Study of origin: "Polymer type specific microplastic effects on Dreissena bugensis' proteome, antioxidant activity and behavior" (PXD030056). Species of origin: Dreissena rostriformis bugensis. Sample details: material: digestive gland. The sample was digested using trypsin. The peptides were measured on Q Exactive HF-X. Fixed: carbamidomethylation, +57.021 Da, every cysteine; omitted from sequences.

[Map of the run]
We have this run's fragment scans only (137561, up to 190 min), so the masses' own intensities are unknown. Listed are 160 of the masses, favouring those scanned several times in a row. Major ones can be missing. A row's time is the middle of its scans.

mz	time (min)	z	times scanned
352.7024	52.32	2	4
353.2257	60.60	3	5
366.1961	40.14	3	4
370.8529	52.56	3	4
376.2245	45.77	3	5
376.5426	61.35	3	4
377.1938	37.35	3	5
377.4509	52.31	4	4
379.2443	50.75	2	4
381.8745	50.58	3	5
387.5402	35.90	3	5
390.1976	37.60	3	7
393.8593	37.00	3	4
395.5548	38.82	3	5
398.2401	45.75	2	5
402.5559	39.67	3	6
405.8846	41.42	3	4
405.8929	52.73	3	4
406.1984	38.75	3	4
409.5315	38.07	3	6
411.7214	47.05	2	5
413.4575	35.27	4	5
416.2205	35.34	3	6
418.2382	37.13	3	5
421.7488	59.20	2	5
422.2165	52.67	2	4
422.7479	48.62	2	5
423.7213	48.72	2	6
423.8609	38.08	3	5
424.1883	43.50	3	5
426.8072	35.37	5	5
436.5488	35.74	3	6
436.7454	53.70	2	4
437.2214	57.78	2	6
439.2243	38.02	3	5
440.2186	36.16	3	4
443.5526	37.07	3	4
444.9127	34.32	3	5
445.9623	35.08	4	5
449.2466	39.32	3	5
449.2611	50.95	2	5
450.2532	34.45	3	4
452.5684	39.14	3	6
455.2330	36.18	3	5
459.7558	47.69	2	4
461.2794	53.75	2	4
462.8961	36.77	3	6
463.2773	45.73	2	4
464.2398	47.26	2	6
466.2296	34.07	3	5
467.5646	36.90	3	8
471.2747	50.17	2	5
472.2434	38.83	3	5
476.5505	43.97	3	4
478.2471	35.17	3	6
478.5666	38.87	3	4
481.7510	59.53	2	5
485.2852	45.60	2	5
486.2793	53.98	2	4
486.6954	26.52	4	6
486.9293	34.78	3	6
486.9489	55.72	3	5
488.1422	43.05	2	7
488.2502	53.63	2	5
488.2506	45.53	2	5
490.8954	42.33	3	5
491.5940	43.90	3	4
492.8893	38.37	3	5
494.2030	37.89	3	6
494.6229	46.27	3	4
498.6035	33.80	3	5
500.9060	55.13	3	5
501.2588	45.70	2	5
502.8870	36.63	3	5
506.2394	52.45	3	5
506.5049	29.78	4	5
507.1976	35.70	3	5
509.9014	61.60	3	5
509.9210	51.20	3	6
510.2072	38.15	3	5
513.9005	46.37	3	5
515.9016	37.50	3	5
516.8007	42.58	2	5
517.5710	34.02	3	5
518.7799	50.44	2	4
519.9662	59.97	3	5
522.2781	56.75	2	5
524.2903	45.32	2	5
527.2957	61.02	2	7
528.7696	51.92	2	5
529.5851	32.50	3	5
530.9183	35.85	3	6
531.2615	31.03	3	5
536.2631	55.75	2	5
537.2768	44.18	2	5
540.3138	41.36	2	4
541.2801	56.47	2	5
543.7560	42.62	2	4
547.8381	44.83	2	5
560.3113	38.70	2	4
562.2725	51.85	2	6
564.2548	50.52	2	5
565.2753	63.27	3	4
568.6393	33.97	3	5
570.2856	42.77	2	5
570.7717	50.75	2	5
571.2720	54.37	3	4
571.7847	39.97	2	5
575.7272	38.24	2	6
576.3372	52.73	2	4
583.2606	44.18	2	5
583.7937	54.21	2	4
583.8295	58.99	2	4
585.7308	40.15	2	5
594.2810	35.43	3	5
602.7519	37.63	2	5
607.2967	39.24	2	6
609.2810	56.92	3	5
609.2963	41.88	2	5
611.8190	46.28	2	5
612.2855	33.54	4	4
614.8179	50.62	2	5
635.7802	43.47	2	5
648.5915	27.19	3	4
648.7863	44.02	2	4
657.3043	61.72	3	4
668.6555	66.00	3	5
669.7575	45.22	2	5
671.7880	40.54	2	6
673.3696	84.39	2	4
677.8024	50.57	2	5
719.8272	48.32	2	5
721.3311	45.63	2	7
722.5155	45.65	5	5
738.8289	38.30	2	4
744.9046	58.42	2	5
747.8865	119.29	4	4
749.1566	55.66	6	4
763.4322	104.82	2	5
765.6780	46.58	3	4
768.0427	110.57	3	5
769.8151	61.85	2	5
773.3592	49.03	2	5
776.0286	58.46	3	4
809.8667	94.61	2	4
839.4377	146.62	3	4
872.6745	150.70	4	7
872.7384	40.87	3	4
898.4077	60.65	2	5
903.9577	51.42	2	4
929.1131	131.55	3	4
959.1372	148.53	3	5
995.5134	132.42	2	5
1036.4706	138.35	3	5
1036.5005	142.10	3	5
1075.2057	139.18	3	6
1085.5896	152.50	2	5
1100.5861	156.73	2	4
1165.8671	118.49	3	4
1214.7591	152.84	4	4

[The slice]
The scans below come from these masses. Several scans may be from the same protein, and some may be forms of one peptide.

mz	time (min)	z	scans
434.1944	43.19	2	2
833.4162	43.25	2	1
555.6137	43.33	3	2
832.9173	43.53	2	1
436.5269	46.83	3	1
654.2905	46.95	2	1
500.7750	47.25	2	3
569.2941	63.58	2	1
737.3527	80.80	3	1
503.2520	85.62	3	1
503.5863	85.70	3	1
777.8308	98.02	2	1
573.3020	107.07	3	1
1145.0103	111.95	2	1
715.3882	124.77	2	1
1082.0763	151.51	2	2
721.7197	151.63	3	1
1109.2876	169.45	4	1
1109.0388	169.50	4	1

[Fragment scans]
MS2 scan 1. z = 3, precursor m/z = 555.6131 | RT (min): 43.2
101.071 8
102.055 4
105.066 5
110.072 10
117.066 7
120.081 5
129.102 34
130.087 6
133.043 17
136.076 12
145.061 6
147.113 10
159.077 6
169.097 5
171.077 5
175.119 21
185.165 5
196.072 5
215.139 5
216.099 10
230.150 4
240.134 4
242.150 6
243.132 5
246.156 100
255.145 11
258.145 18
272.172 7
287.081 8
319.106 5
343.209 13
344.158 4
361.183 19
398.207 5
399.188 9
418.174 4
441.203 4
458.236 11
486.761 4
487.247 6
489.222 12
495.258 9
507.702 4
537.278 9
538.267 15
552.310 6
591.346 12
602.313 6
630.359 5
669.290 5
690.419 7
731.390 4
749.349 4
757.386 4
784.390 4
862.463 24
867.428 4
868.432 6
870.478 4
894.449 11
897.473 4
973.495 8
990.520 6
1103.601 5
Match: GSCTGVLQGDVSQTKK
Confidence: high
Source protein: Dienelactone hydrolase domain-containing protein (DPMN_183205, A0A9D4DHS5, Dreissena polymorpha)
Annotation: 147.11 y1 | 591.35 y5 | 690.42 y6 | 862.46 y8 | 990.52 y9 | 1103.60 y10 | 552.31 y10²⁺ | 630.36 y12²⁺ | 145.06 b2 | 129.10 y1-H2O | 130.09 y1-NH3 | 973.50 y9-NH3 | 486.76 y9-H2O²⁺ | 487.25 y9-NH3²⁺ | 287.08 b3-H2O | 117.07 a2 | 101.07 imm(Q) | 133.04 imm(C(cam))

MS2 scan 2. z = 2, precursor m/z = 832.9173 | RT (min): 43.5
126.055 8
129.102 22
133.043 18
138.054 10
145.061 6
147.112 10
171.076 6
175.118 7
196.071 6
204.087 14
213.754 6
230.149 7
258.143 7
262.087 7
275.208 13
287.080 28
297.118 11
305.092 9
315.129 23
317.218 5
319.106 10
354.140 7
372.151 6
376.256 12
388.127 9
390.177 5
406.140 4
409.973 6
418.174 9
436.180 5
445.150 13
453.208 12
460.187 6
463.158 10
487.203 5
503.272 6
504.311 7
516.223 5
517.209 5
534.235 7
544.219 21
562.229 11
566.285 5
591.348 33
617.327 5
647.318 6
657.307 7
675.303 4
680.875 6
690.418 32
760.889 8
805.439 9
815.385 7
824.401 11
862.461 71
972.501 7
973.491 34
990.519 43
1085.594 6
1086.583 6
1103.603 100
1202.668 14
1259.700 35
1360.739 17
Same neutral mass as scan 1, at another charge and at about the same time. The peaks in common include scan 1's b2, y1, y5, y6, y8, y9 and y10.
Match: GSCTGVLQGDVSQTKK
Confidence: high
Source protein: Dienelactone hydrolase domain-containing protein (DPMN_183205, A0A9D4DHS5, Dreissena polymorpha)
Annotation: 147.11 y1 | 275.21 y2 | 376.26 y3 | 504.31 y4 | 591.35 y5 | 690.42 y6 | 805.44 y7 | 862.46 y8 | 990.52 y9 | 1103.60 y10 | 1202.67 y11 | 1259.70 y12 | 1360.74 y13 | 680.88 y13²⁺ | 760.89 y14²⁺ | 145.06 b2 | 305.09 b3 | 406.14 b4 | 463.16 b5 | 562.23 b6 | 675.30 b7 | 129.10 y1-H2O | 972.50 y9-H2O | 973.49 y9-NH3 | 1085.59 y10-H2O | 1086.58 y10-NH3 | 287.08 b3-H2O | 388.13 b4-H2O | 445.15 b5-H2O | 544.22 b6-H2O | 657.31 b7-H2O | 534.24 a6 | 647.32 a7 | 824.40 precursor-NH3²⁺ | 230.15 internal TK | 258.14 internal TGV | 262.09 internal CT | 319.11 internal CTG | 418.17 internal CTGV | 133.04 imm(C(cam))

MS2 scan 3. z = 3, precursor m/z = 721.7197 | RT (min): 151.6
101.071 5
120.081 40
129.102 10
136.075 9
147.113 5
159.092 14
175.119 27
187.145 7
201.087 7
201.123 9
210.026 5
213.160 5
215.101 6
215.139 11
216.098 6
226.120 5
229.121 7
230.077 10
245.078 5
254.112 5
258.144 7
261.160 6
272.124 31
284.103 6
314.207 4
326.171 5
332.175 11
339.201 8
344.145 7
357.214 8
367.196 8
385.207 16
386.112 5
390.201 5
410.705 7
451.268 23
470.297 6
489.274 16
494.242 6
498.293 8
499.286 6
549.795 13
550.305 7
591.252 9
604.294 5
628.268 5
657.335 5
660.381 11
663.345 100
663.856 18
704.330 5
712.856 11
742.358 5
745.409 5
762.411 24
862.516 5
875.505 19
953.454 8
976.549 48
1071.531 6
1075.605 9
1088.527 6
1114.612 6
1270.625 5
Match: EAALIGSQGNFVTLVPDLYR
Confidence: high
Source protein: Dienelactone hydrolase domain-containing protein (DPMN_183205, A0A9D4DHS5, Dreissena polymorpha)
Annotation: 175.12 y1 | 451.27 y3 | 663.35 y5 | 332.18 y5²⁺ | 762.41 y6 | 875.51 y7 | 976.55 y8 | 1075.61 y9 | 201.09 b2 | 272.12 b3 | 385.21 b4 | 498.29 b5 | 1088.53 b11 | 254.11 b3-H2O | 367.20 b4-H2O | 1270.63 b13-H2O | 357.21 a4 | 470.30 a5 | 187.15 internal TL-CO | 201.12 internal VT | 213.16 internal LV | 215.14 internal TL | 216.10 internal SQ | 258.14 internal IGS | 314.21 internal VTL | 326.17 internal PDL | 101.07 imm(Q) | 120.08 imm(F) | 136.08 imm(Y)

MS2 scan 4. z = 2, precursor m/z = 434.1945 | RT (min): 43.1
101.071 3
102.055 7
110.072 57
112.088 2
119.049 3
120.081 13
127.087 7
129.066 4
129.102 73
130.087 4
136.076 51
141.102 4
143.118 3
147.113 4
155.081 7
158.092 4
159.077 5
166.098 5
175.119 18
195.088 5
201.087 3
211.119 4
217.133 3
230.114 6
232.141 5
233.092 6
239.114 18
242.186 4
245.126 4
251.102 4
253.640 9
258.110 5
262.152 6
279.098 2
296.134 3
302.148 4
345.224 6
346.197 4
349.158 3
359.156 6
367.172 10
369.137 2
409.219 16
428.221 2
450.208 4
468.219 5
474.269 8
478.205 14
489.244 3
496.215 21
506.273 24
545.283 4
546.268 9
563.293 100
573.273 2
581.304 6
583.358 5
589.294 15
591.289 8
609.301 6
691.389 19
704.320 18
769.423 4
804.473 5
Match: YDDELGR
Confidence: high
Source protein: NADH dehydrogenase [ubiquinone] iron-sulfur protein 3, mitochondrial (DPMN_178284, A0A9D4EEQ9, Dreissena polymorpha)
Annotation: 175.12 y1 | 232.14 y2 | 345.22 y3 | 474.27 y4 | 589.29 y5 | 704.32 y6 | 279.10 b2 | 158.09 y1-NH3 | 251.10 a2 | 102.06 imm(E) | 112.09 imm(R-NH3) | 136.08 imm(Y)
Looks chimeric with: HTGAELKGPFSR (3+, m/z 433.90): 239.11 b2 | 262.15 y2 | 296.13 b3 | 367.17 b4 | 409.22 y3 | 496.22 b5 | 506.27 y4 | 563.29 y5 | 609.30 b6 | 691.39 y6 | 804.47 y7

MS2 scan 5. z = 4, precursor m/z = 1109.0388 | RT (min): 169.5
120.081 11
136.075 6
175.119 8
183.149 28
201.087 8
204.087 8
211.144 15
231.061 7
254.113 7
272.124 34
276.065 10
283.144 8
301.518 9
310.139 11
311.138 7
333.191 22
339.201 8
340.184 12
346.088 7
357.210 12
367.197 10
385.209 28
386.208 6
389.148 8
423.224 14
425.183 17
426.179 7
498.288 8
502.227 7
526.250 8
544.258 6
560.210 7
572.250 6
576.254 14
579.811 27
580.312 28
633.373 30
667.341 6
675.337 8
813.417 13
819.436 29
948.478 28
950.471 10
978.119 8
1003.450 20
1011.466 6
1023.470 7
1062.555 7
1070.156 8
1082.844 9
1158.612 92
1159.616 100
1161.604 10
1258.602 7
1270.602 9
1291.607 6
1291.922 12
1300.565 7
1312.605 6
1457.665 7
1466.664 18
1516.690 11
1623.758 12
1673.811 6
Match: EAALIGSQGNFVTLVPDLYRGELATDNEEASHLMDNLDWK isolated at M+1
Confidence: very low
Competing matches: EAALIGSQGNFVTLVPDLYRGELATDN(+0.98)EEASHLMDNLDWK (very low); EAALIGSQGN(+0.98)FVTLVPDLYRGELATDNEEASHLMDNLDWK (very low)
A deamidated peptide is hard to tell from a heavier isotope of the unmodified one.
Source protein: Dienelactone hydrolase domain-containing protein (DPMN_183205, A0A9D4DHS5, Dreissena polymorpha), if the peptide is right
Annotation under the best match: 333.19 y2 | 675.34 y5 | 1258.60 y10 | 1466.66 y25²⁺ | 978.12 y25³⁺ | 201.09 b2 | 272.12 b3 | 385.21 b4 | 498.29 b5 | 1312.61 y11-NH3 | 1457.67 y25-H2O²⁺ | 254.11 b3-H2O | 367.20 b4-H2O | 357.21 a4 | 120.08 imm(F) | 136.08 imm(Y)

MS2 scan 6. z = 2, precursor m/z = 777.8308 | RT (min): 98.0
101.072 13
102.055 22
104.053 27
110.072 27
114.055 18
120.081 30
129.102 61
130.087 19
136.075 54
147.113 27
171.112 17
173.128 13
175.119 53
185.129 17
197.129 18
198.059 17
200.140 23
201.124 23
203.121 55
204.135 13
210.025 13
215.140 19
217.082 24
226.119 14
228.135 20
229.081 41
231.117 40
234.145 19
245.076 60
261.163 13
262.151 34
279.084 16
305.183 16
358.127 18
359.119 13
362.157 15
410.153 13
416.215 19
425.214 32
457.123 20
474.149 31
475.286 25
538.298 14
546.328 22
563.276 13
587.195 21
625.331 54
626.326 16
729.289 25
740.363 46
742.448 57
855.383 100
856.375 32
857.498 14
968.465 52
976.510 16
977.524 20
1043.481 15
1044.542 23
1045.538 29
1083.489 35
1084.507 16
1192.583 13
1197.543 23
Match: (+42.01)-ADENDIDDSLYSR
Confidence: high
Source protein: Ubiquitin-activating enzyme E1 C-terminal domain-containing protein (DPMN_103395, A0A9D4H8D5, Dreissena polymorpha)
Annotation: 175.12 y1 | 262.15 y2 | 425.21 y3 | 538.30 y4 | 625.33 y5 | 740.36 y6 | 855.38 y7 | 968.47 y8 | 1083.49 y9 | 1197.54 y10 | 114.06 b1 | 229.08 b2 | 358.13 b3 | 587.20 b5 | 359.12 internal DEN | 474.15 internal DEND | 102.06 imm(E) | 136.08 imm(Y)

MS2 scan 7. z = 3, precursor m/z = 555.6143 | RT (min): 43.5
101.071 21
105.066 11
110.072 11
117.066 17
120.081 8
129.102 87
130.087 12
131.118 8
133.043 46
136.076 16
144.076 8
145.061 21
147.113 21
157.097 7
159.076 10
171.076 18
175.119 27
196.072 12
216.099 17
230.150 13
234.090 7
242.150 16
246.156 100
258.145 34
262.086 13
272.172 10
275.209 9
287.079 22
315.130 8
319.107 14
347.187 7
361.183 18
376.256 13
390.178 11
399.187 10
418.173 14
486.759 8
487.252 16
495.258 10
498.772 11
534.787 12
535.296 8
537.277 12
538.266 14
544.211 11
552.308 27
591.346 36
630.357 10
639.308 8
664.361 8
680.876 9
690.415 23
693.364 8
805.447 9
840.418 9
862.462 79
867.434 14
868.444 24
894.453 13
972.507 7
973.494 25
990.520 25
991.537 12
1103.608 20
The same neutral mass as scan 2, at another charge and at about the same time. Shared peaks include scan 2's y3, y5, y6, y7, y8, y9, y10 and y13²⁺.
Match: GSCTGVLQGDVSQTKK
Confidence: high
Source protein: Dienelactone hydrolase domain-containing protein (DPMN_183205, A0A9D4DHS5, Dreissena polymorpha)
Annotation: 147.11 y1 | 275.21 y2 | 376.26 y3 | 591.35 y5 | 690.42 y6 | 805.45 y7 | 862.46 y8 | 990.52 y9 | 1103.61 y10 | 552.31 y10²⁺ | 630.36 y12²⁺ | 680.88 y13²⁺ | 145.06 b2 | 129.10 y1-H2O | 130.09 y1-NH3 | 972.51 y9-H2O | 973.49 y9-NH3 | 486.76 y9-H2O²⁺ | 487.25 y9-NH3²⁺ | 287.08 b3-H2O | 117.07 a2 | 258.15 internal TGV | 319.11 internal CTG | 418.17 internal CTGV | 101.07 imm(Q) | 133.04 imm(C(cam))

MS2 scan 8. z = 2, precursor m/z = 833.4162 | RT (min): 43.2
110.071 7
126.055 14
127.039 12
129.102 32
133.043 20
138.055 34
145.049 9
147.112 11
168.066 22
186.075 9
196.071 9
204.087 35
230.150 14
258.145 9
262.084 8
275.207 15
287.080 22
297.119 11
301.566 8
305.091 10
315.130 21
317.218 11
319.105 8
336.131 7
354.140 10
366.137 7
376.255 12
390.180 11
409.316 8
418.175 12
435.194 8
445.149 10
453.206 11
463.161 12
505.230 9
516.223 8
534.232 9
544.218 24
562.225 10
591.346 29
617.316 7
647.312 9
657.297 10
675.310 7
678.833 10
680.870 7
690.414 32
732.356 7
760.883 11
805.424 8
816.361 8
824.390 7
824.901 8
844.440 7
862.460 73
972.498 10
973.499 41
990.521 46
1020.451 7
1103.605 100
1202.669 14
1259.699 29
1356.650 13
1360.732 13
Match: GSCTGVLQGDVSQTKK isolated at M+1
Confidence: high
Source protein: Dienelactone hydrolase domain-containing protein (DPMN_183205, A0A9D4DHS5, Dreissena polymorpha)
Annotation: 147.11 y1 | 275.21 y2 | 376.26 y3 | 591.35 y5 | 690.41 y6 | 862.46 y8 | 990.52 y9 | 1103.61 y10 | 1202.67 y11 | 1259.70 y12 | 1360.73 y13 | 680.87 y13²⁺ | 760.88 y14²⁺ | 305.09 b3 | 463.16 b5 | 562.23 b6 | 675.31 b7 | 129.10 y1-H2O | 844.44 y8-H2O | 972.50 y9-H2O | 973.50 y9-NH3 | 287.08 b3-H2O | 445.15 b5-H2O | 544.22 b6-H2O | 657.30 b7-H2O | 534.23 a6 | 824.39 precursor-NH3²⁺ | 230.15 internal TK | 258.15 internal TGV | 262.08 internal CT | 319.11 internal CTG | 418.18 internal CTGV | 133.04 imm(C(cam))

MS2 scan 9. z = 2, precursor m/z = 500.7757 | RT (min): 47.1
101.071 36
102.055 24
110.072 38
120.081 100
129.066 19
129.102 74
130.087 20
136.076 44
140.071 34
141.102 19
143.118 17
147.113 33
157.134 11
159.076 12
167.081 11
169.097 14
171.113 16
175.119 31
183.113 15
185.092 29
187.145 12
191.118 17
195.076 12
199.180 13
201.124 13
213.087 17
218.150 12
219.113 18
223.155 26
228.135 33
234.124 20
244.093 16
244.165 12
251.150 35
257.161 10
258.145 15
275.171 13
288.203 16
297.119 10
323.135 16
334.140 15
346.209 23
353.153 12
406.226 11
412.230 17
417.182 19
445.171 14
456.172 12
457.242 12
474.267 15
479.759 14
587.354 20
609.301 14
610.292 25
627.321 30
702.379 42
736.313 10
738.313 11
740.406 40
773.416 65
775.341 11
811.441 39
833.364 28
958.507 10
Match: GAVADIQGAAK
Confidence: high
Source protein: Dienelactone hydrolase domain-containing protein (DPMN_183205, A0A9D4DHS5, Dreissena polymorpha)
Annotation: 147.11 y1 | 218.15 y2 | 346.21 y4 | 474.27 y5 | 587.35 y6 | 702.38 y7 | 773.42 y8 | 129.07 b2 | 228.14 b3 | 129.10 y1-H2O | 130.09 y1-NH3 | 201.12 y2-NH3 | 457.24 y5-NH3 | 101.07 a2
Looks chimeric with: ETQDAFALQSHQK (3+, m/z 501.58): 275.17 y2 | 412.23 y3 | 627.32 y5 | 740.41 y6 | 811.44 y7 | 958.51 y8

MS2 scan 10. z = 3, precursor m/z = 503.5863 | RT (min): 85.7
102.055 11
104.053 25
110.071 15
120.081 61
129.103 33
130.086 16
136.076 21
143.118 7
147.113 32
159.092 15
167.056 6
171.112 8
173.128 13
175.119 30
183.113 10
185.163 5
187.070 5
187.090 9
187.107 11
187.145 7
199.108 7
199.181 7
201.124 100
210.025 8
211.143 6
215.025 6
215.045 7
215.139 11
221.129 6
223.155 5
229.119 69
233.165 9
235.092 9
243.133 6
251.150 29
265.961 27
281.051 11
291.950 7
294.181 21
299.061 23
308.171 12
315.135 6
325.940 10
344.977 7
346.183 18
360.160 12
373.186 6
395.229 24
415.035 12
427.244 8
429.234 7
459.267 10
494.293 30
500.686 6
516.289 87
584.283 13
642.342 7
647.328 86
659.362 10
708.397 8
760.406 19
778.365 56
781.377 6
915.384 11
Match: LHGFETDDVVTFK isolated at M+1
Confidence: high
Source protein: Ubiquitin-activating enzyme E1 C-terminal domain-containing protein (DPMN_103395, A0A9D4H8D5, Dreissena polymorpha)
Annotation: 147.11 y1 | 294.18 y2 | 395.23 y3 | 494.29 y4 | 708.40 y6 | 251.15 b2 | 308.17 b3 | 584.28 b5 | 915.38 b8 | 129.10 y1-H2O | 130.09 y1-NH3 | 346.18 y6-NH3²⁺ | 223.16 a2 | 102.06 imm(E) | 110.07 imm(H) | 120.08 imm(F)

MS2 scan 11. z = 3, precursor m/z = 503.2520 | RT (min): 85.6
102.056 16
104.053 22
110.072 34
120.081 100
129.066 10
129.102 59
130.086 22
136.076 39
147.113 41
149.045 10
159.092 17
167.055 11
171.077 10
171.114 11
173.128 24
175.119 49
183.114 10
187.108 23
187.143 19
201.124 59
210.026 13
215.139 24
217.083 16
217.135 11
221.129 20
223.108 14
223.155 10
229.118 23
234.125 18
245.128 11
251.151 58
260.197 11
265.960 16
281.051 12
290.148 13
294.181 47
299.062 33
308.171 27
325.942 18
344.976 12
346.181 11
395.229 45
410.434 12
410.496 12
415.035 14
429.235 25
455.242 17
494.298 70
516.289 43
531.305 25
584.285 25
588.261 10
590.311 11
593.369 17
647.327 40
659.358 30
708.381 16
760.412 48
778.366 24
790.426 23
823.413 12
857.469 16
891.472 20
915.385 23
Match: LHGFETDDVVTFK
Confidence: high
Source protein: Ubiquitin-activating enzyme E1 C-terminal domain-containing protein (DPMN_103395, A0A9D4H8D5, Dreissena polymorpha)
Annotation: 147.11 y1 | 294.18 y2 | 395.23 y3 | 494.30 y4 | 593.37 y5 | 823.41 y7 | 251.15 b2 | 308.17 b3 | 455.24 b4 | 584.29 b5 | 915.39 b8 | 129.10 y1-H2O | 130.09 y1-NH3 | 223.16 a2 | 102.06 imm(E) | 110.07 imm(H) | 120.08 imm(F)

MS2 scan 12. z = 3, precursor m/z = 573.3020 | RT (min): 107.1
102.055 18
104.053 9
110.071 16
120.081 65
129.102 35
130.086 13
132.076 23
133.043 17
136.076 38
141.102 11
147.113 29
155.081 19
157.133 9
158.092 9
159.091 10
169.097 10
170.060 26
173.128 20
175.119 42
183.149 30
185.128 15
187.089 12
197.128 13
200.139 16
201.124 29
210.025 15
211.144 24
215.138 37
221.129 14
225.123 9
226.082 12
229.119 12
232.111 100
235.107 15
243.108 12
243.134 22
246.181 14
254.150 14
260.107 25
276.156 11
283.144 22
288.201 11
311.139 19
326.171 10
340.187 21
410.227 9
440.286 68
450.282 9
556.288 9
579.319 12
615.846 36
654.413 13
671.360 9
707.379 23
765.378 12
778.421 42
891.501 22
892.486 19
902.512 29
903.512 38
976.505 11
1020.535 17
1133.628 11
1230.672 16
Match: CVVEPLELAQEFRK
Confidence: high
Source protein: NADH dehydrogenase [ubiquinone] iron-sulfur protein 3, mitochondrial (DPMN_178284, A0A9D4EEQ9, Dreissena polymorpha)
Annotation: 147.11 y1 | 450.28 y3 | 579.32 y4 | 707.38 y5 | 778.42 y6 | 891.50 y7 | 1020.54 y8 | 1133.63 y9 | 1230.67 y10 | 615.85 y10²⁺ | 260.11 b2 | 129.10 y1-H2O | 130.09 y1-NH3 | 671.36 y11-H2O²⁺ | 133.04 a1 | 232.11 a2 | 326.17 internal VEP | 340.19 internal EPL | 102.06 imm(E) | 120.08 imm(F)

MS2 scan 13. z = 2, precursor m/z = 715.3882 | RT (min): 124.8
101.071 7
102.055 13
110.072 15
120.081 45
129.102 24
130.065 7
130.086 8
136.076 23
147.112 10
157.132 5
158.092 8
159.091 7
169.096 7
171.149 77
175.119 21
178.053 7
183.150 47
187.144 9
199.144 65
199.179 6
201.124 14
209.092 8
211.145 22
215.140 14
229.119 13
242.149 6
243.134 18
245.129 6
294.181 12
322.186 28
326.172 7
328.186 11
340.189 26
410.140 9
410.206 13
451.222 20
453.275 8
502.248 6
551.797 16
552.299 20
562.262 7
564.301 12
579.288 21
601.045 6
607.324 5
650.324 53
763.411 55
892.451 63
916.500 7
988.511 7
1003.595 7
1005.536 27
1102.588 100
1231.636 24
Match: VVEPLELAQEFR
Confidence: high
Source protein: NADH dehydrogenase [ubiquinone] iron-sulfur protein 3, mitochondrial (DPMN_178284, A0A9D4EEQ9, Dreissena polymorpha)
Annotation: 175.12 y1 | 322.19 y2 | 579.29 y4 | 650.32 y5 | 763.41 y6 | 892.45 y7 | 1005.54 y8 | 1102.59 y9 | 551.80 y9²⁺ | 1231.64 y10 | 199.14 b2 | 328.19 b3 | 158.09 y1-NH3 | 562.26 y4-NH3 | 988.51 y8-NH3 | 171.15 a2 | 183.15 internal PL-CO | 201.12 internal VE-CO | 211.15 internal PL | 215.14 internal LE-CO | 229.12 internal VE | 243.13 internal LE | 326.17 internal VEP | 340.19 internal EPL | 101.07 imm(Q) | 102.06 imm(E) | 120.08 imm(F) | 552.30 y9²⁺ 13C

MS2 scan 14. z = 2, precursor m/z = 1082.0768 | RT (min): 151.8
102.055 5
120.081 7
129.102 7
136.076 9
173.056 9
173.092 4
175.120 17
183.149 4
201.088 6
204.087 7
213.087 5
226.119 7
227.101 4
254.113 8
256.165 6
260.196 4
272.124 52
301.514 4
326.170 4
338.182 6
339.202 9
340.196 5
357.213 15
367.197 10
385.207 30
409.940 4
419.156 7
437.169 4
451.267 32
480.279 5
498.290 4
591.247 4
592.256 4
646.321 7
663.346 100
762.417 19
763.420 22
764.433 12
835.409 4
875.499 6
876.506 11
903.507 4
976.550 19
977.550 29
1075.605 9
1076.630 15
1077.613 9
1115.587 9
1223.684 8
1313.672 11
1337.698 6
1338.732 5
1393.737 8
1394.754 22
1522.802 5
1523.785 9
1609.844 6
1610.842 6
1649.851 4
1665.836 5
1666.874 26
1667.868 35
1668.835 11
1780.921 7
Same neutral mass as scan 3, in a different charge state and at about the same time. The peaks in common include scan 3's b5, y1, y3, y5, y6, y7, y8 and y9.
Match: EAALIGSQGNFVTLVPDLYR
Confidence: high
Source protein: Dienelactone hydrolase domain-containing protein (DPMN_183205, A0A9D4DHS5, Dreissena polymorpha)
Annotation: 175.12 y1 | 338.18 y2 | 451.27 y3 | 663.35 y5 | 762.42 y6 | 875.50 y7 | 976.55 y8 | 1075.61 y9 | 1393.74 y12 | 1665.84 y15 | 201.09 b2 | 272.12 b3 | 385.21 b4 | 498.29 b5 | 646.32 y5-NH3 | 254.11 b3-H2O | 367.20 b4-H2O | 480.28 b5-H2O | 102.06 a1 | 173.09 a2 | 357.21 a4 | 213.09 internal PD | 256.17 internal AAL | 326.17 internal PDL | 120.08 imm(F) | 136.08 imm(Y)

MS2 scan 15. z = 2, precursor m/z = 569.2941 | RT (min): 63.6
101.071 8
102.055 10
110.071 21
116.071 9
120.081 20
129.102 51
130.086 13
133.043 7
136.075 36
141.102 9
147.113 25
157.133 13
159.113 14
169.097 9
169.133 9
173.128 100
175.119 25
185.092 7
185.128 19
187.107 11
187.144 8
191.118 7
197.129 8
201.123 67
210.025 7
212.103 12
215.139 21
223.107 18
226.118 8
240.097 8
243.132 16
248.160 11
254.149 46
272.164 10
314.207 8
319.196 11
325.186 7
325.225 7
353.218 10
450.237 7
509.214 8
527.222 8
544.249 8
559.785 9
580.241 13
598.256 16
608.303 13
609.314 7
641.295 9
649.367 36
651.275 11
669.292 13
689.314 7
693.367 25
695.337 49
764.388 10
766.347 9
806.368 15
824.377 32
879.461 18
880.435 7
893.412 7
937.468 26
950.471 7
Match: SLLESGTMATK
Confidence: high
Source protein: Ubiquitin-activating enzyme E1 C-terminal domain-containing protein (DPMN_103395, A0A9D4H8D5, Dreissena polymorpha)
Annotation: 147.11 y1 | 248.16 y2 | 319.20 y3 | 450.24 y4 | 608.30 y6 | 695.34 y7 | 824.38 y8 | 937.47 y9 | 201.12 b2 | 314.21 b3 | 129.10 y1-H2O | 130.09 y1-NH3 | 806.37 y8-H2O | 173.13 a2 | 102.06 imm(E)

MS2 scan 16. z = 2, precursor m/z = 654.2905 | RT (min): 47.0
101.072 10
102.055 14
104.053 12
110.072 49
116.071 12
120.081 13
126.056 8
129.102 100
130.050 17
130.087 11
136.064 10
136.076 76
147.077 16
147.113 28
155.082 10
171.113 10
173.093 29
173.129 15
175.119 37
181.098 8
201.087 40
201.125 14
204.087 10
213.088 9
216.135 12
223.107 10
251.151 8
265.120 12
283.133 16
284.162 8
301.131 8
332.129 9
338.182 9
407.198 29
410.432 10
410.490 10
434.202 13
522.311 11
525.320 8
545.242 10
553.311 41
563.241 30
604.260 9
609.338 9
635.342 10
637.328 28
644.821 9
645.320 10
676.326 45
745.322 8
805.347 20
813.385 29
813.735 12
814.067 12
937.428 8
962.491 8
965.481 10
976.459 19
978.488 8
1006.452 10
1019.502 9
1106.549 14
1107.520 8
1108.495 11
Match: AEMYHIEGSDR
Confidence: fairly high
Source protein: Ubiquitin-activating enzyme E1 C-terminal domain-containing protein (DPMN_103395, A0A9D4H8D5, Dreissena polymorpha)
Annotation: 175.12 y1 | 434.20 y4 | 563.24 y5 | 676.33 y6 | 813.39 y7 | 407.20 y7²⁺ | 976.46 y8 | 201.09 b2 | 332.13 b3 | 173.09 a2 | 102.06 imm(E) | 104.05 imm(M) | 110.07 imm(H) | 136.08 imm(Y)

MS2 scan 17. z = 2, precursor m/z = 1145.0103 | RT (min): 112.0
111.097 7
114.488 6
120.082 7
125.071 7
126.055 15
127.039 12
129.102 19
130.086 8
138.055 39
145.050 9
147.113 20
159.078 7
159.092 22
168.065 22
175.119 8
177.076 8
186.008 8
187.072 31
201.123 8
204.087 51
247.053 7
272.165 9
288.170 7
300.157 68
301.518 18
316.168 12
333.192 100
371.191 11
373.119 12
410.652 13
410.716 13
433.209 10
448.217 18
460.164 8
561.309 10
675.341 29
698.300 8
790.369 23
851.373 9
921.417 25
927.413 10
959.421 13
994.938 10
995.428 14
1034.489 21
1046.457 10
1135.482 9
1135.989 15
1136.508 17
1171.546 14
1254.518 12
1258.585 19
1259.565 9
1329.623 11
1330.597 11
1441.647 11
Match: GELATDNEEASHLMDNLDWK isolated at M+1
Confidence: high
Source protein: Dienelactone hydrolase domain-containing protein (DPMN_183205, A0A9D4DHS5, Dreissena polymorpha)
Annotation: 147.11 y1 | 333.19 y2 | 448.22 y3 | 561.31 y4 | 675.34 y5 | 790.37 y6 | 921.42 y7 | 1034.49 y8 | 1171.55 y9 | 1258.59 y10 | 1329.62 y11 | 851.37 y14²⁺ | 959.42 y16²⁺ | 994.94 y17²⁺ | 187.07 b2 | 300.16 b3 | 371.19 b4 | 1254.52 b12 | 129.10 y1-H2O | 130.09 y1-NH3 | 316.17 y2-NH3 | 1441.65 y12-NH3 | 159.08 a2 | 272.17 a3 | 1135.99 precursor-NH3²⁺ | 460.16 internal TDNE | 159.09 imm(W)

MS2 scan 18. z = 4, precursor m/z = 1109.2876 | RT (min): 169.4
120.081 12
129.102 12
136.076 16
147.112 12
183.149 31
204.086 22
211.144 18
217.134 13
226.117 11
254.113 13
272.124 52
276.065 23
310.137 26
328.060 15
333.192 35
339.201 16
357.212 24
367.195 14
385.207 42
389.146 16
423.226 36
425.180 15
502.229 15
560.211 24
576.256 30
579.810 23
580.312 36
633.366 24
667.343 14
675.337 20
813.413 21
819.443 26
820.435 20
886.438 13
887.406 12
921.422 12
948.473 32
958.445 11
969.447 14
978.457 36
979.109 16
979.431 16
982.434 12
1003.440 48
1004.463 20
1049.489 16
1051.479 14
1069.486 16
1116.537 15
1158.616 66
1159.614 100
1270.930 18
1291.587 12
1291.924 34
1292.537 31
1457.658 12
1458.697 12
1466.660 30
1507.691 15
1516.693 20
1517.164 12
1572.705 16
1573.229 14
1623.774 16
Match: EAALIGSQGN(+0.98)FVTLVPDLYRGELATDNEEASHLMDNLDWK isolated at M+1
Confidence: very low
Competing matches: EAALIGSQGNFVTLVPDLYRGELATDN(+0.98)EEASHLMDNLDWK isolated at M+1 (very low); EAALIGSQGNFVTLVPDLYRGELATDNEEASHLMDNLDWK isolated at M+2 (very low); EAALIGSQ(+0.98)GNFVTLVPDLYRGELATDNEEASHLMDNLDWK isolated at M+1 (very low)
A deamidated peptide is hard to tell from a heavier isotope of the unmodified one.
Source protein: Dienelactone hydrolase domain-containing protein (DPMN_183205, A0A9D4DHS5, Dreissena polymorpha), if the peptide is right
Annotation under the best match: 147.11 y1 | 333.19 y2 | 675.34 y5 | 921.42 y7 | 1051.48 y18²⁺ | 1466.66 y25²⁺ | 272.12 b3 | 385.21 b4 | 129.10 y1-H2O | 1457.66 y25-H2O²⁺ | 1507.69 y26-NH3²⁺ | 254.11 b3-H2O | 367.20 b4-H2O | 357.21 a4 | 425.18 internal EASH | 120.08 imm(F) | 136.08 imm(Y)

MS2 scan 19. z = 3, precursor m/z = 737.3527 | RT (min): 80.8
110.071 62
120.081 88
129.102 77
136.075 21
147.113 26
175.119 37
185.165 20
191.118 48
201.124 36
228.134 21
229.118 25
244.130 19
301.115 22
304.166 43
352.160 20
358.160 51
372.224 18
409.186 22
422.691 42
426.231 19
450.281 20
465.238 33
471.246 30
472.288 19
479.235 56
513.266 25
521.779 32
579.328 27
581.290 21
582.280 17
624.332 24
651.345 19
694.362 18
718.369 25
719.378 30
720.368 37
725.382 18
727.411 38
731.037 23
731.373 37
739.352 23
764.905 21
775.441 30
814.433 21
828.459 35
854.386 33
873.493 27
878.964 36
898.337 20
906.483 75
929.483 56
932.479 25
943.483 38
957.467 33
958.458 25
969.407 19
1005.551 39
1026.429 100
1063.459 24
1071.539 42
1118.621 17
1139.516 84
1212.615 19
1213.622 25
Match: unassigned

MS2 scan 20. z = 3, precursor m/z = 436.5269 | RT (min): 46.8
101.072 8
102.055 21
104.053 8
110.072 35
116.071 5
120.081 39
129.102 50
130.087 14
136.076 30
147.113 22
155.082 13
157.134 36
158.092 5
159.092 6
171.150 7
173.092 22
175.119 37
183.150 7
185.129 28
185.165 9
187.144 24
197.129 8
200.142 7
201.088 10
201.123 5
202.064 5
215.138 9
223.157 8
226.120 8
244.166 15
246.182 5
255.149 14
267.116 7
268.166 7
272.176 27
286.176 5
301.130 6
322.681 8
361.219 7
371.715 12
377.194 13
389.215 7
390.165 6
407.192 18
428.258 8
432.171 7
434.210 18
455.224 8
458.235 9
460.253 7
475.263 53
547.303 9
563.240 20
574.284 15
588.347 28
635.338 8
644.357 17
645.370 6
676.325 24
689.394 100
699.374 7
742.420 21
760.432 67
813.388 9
The same neutral mass as scan 16, at another charge and at about the same time. Shared peaks include scan 16's b2, y1, y5, y6, y7 and y7²⁺.
Match: AEMYHIEGSDR
Confidence: medium
Source protein: Ubiquitin-activating enzyme E1 C-terminal domain-containing protein (DPMN_103395, A0A9D4H8D5, Dreissena polymorpha), if the peptide is right
Annotation: 175.12 y1 | 563.24 y5 | 676.33 y6 | 813.39 y7 | 407.19 y7²⁺ | 201.09 b2 | 158.09 y1-NH3 | 173.09 a2 | 432.17 internal MYH | 102.06 imm(E) | 104.05 imm(M) | 110.07 imm(H) | 136.08 imm(Y)

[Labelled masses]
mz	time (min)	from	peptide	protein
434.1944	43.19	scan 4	YDDELGR	NADH dehydrogenase [ubiquinone] iron-sulfur protein 3, mitochondrial (A0A9D4EEQ9)
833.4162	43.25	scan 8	GSCTGVLQGDVSQTKK isolated at M+1	Dienelactone hydrolase domain-containing protein (A0A9D4DHS5)
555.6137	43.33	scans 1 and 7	GSCTGVLQGDVSQTKK	Dienelactone hydrolase domain-containing protein (A0A9D4DHS5)
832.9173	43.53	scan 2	GSCTGVLQGDVSQTKK	Dienelactone hydrolase domain-containing protein (A0A9D4DHS5)
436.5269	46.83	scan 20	AEMYHIEGSDR (uncertain)	Ubiquitin-activating enzyme E1 C-terminal domain-containing protein (A0A9D4H8D5), if the peptide is right
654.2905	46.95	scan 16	AEMYHIEGSDR	Ubiquitin-activating enzyme E1 C-terminal domain-containing protein (A0A9D4H8D5)
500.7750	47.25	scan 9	GAVADIQGAAK	Dienelactone hydrolase domain-containing protein (A0A9D4DHS5)
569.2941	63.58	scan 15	SLLESGTMATK	Ubiquitin-activating enzyme E1 C-terminal domain-containing protein (A0A9D4H8D5)
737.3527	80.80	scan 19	unknown	-
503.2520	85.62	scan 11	LHGFETDDVVTFK	Ubiquitin-activating enzyme E1 C-terminal domain-containing protein (A0A9D4H8D5)
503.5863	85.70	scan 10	LHGFETDDVVTFK isolated at M+1	Ubiquitin-activating enzyme E1 C-terminal domain-containing protein (A0A9D4H8D5)
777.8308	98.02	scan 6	(+42.01)-ADENDIDDSLYSR	Ubiquitin-activating enzyme E1 C-terminal domain-containing protein (A0A9D4H8D5)
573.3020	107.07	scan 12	CVVEPLELAQEFRK	NADH dehydrogenase [ubiquinone] iron-sulfur protein 3, mitochondrial (A0A9D4EEQ9)
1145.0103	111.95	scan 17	GELATDNEEASHLMDNLDWK isolated at M+1	Dienelactone hydrolase domain-containing protein (A0A9D4DHS5)
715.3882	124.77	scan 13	VVEPLELAQEFR	NADH dehydrogenase [ubiquinone] iron-sulfur protein 3, mitochondrial (A0A9D4EEQ9)
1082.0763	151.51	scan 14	EAALIGSQGNFVTLVPDLYR	Dienelactone hydrolase domain-containing protein (A0A9D4DHS5)
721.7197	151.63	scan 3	EAALIGSQGNFVTLVPDLYR	Dienelactone hydrolase domain-containing protein (A0A9D4DHS5)
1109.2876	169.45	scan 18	EAALIGSQGN(+0.98)FVTLVPDLYRGELATDNEEASHLMDNLDWK isolated at M+1 (only a guess)	Dienelactone hydrolase domain-containing protein (A0A9D4DHS5), if the peptide is right
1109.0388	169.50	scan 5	EAALIGSQGNFVTLVPDLYRGELATDNEEASHLMDNLDWK isolated at M+1 (only a guess)	Dienelactone hydrolase domain-containing protein (A0A9D4DHS5), if the peptide is right

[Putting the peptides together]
- Scans 1, 2, 3, 7, 8, 9, 14 and 17: 4 peptides of Dienelactone hydrolase domain-containing protein (DPMN_183205, A0A9D4DHS5, Dreissena polymorpha). These scans cover residues 30-45 and 63-113 of its 244 residues. Scans 5 and 18 may belong here too.
- Scans 4, 12 and 13: 3 peptides of NADH dehydrogenase [ubiquinone] iron-sulfur protein 3, mitochondrial (DPMN_178284, A0A9D4EEQ9, Dreissena polymorpha). These scans cover residues 214-234 of its 268 residues.
- Scans 6, 10, 11, 15 and 16: 4 peptides of Ubiquitin-activating enzyme E1 C-terminal domain-containing protein (DPMN_103395, A0A9D4H8D5, Dreissena polymorpha). These scans cover residues 2-14, 202-214, 544-554 and 828-838 of its 1006 residues. Scan 20 may belong here too.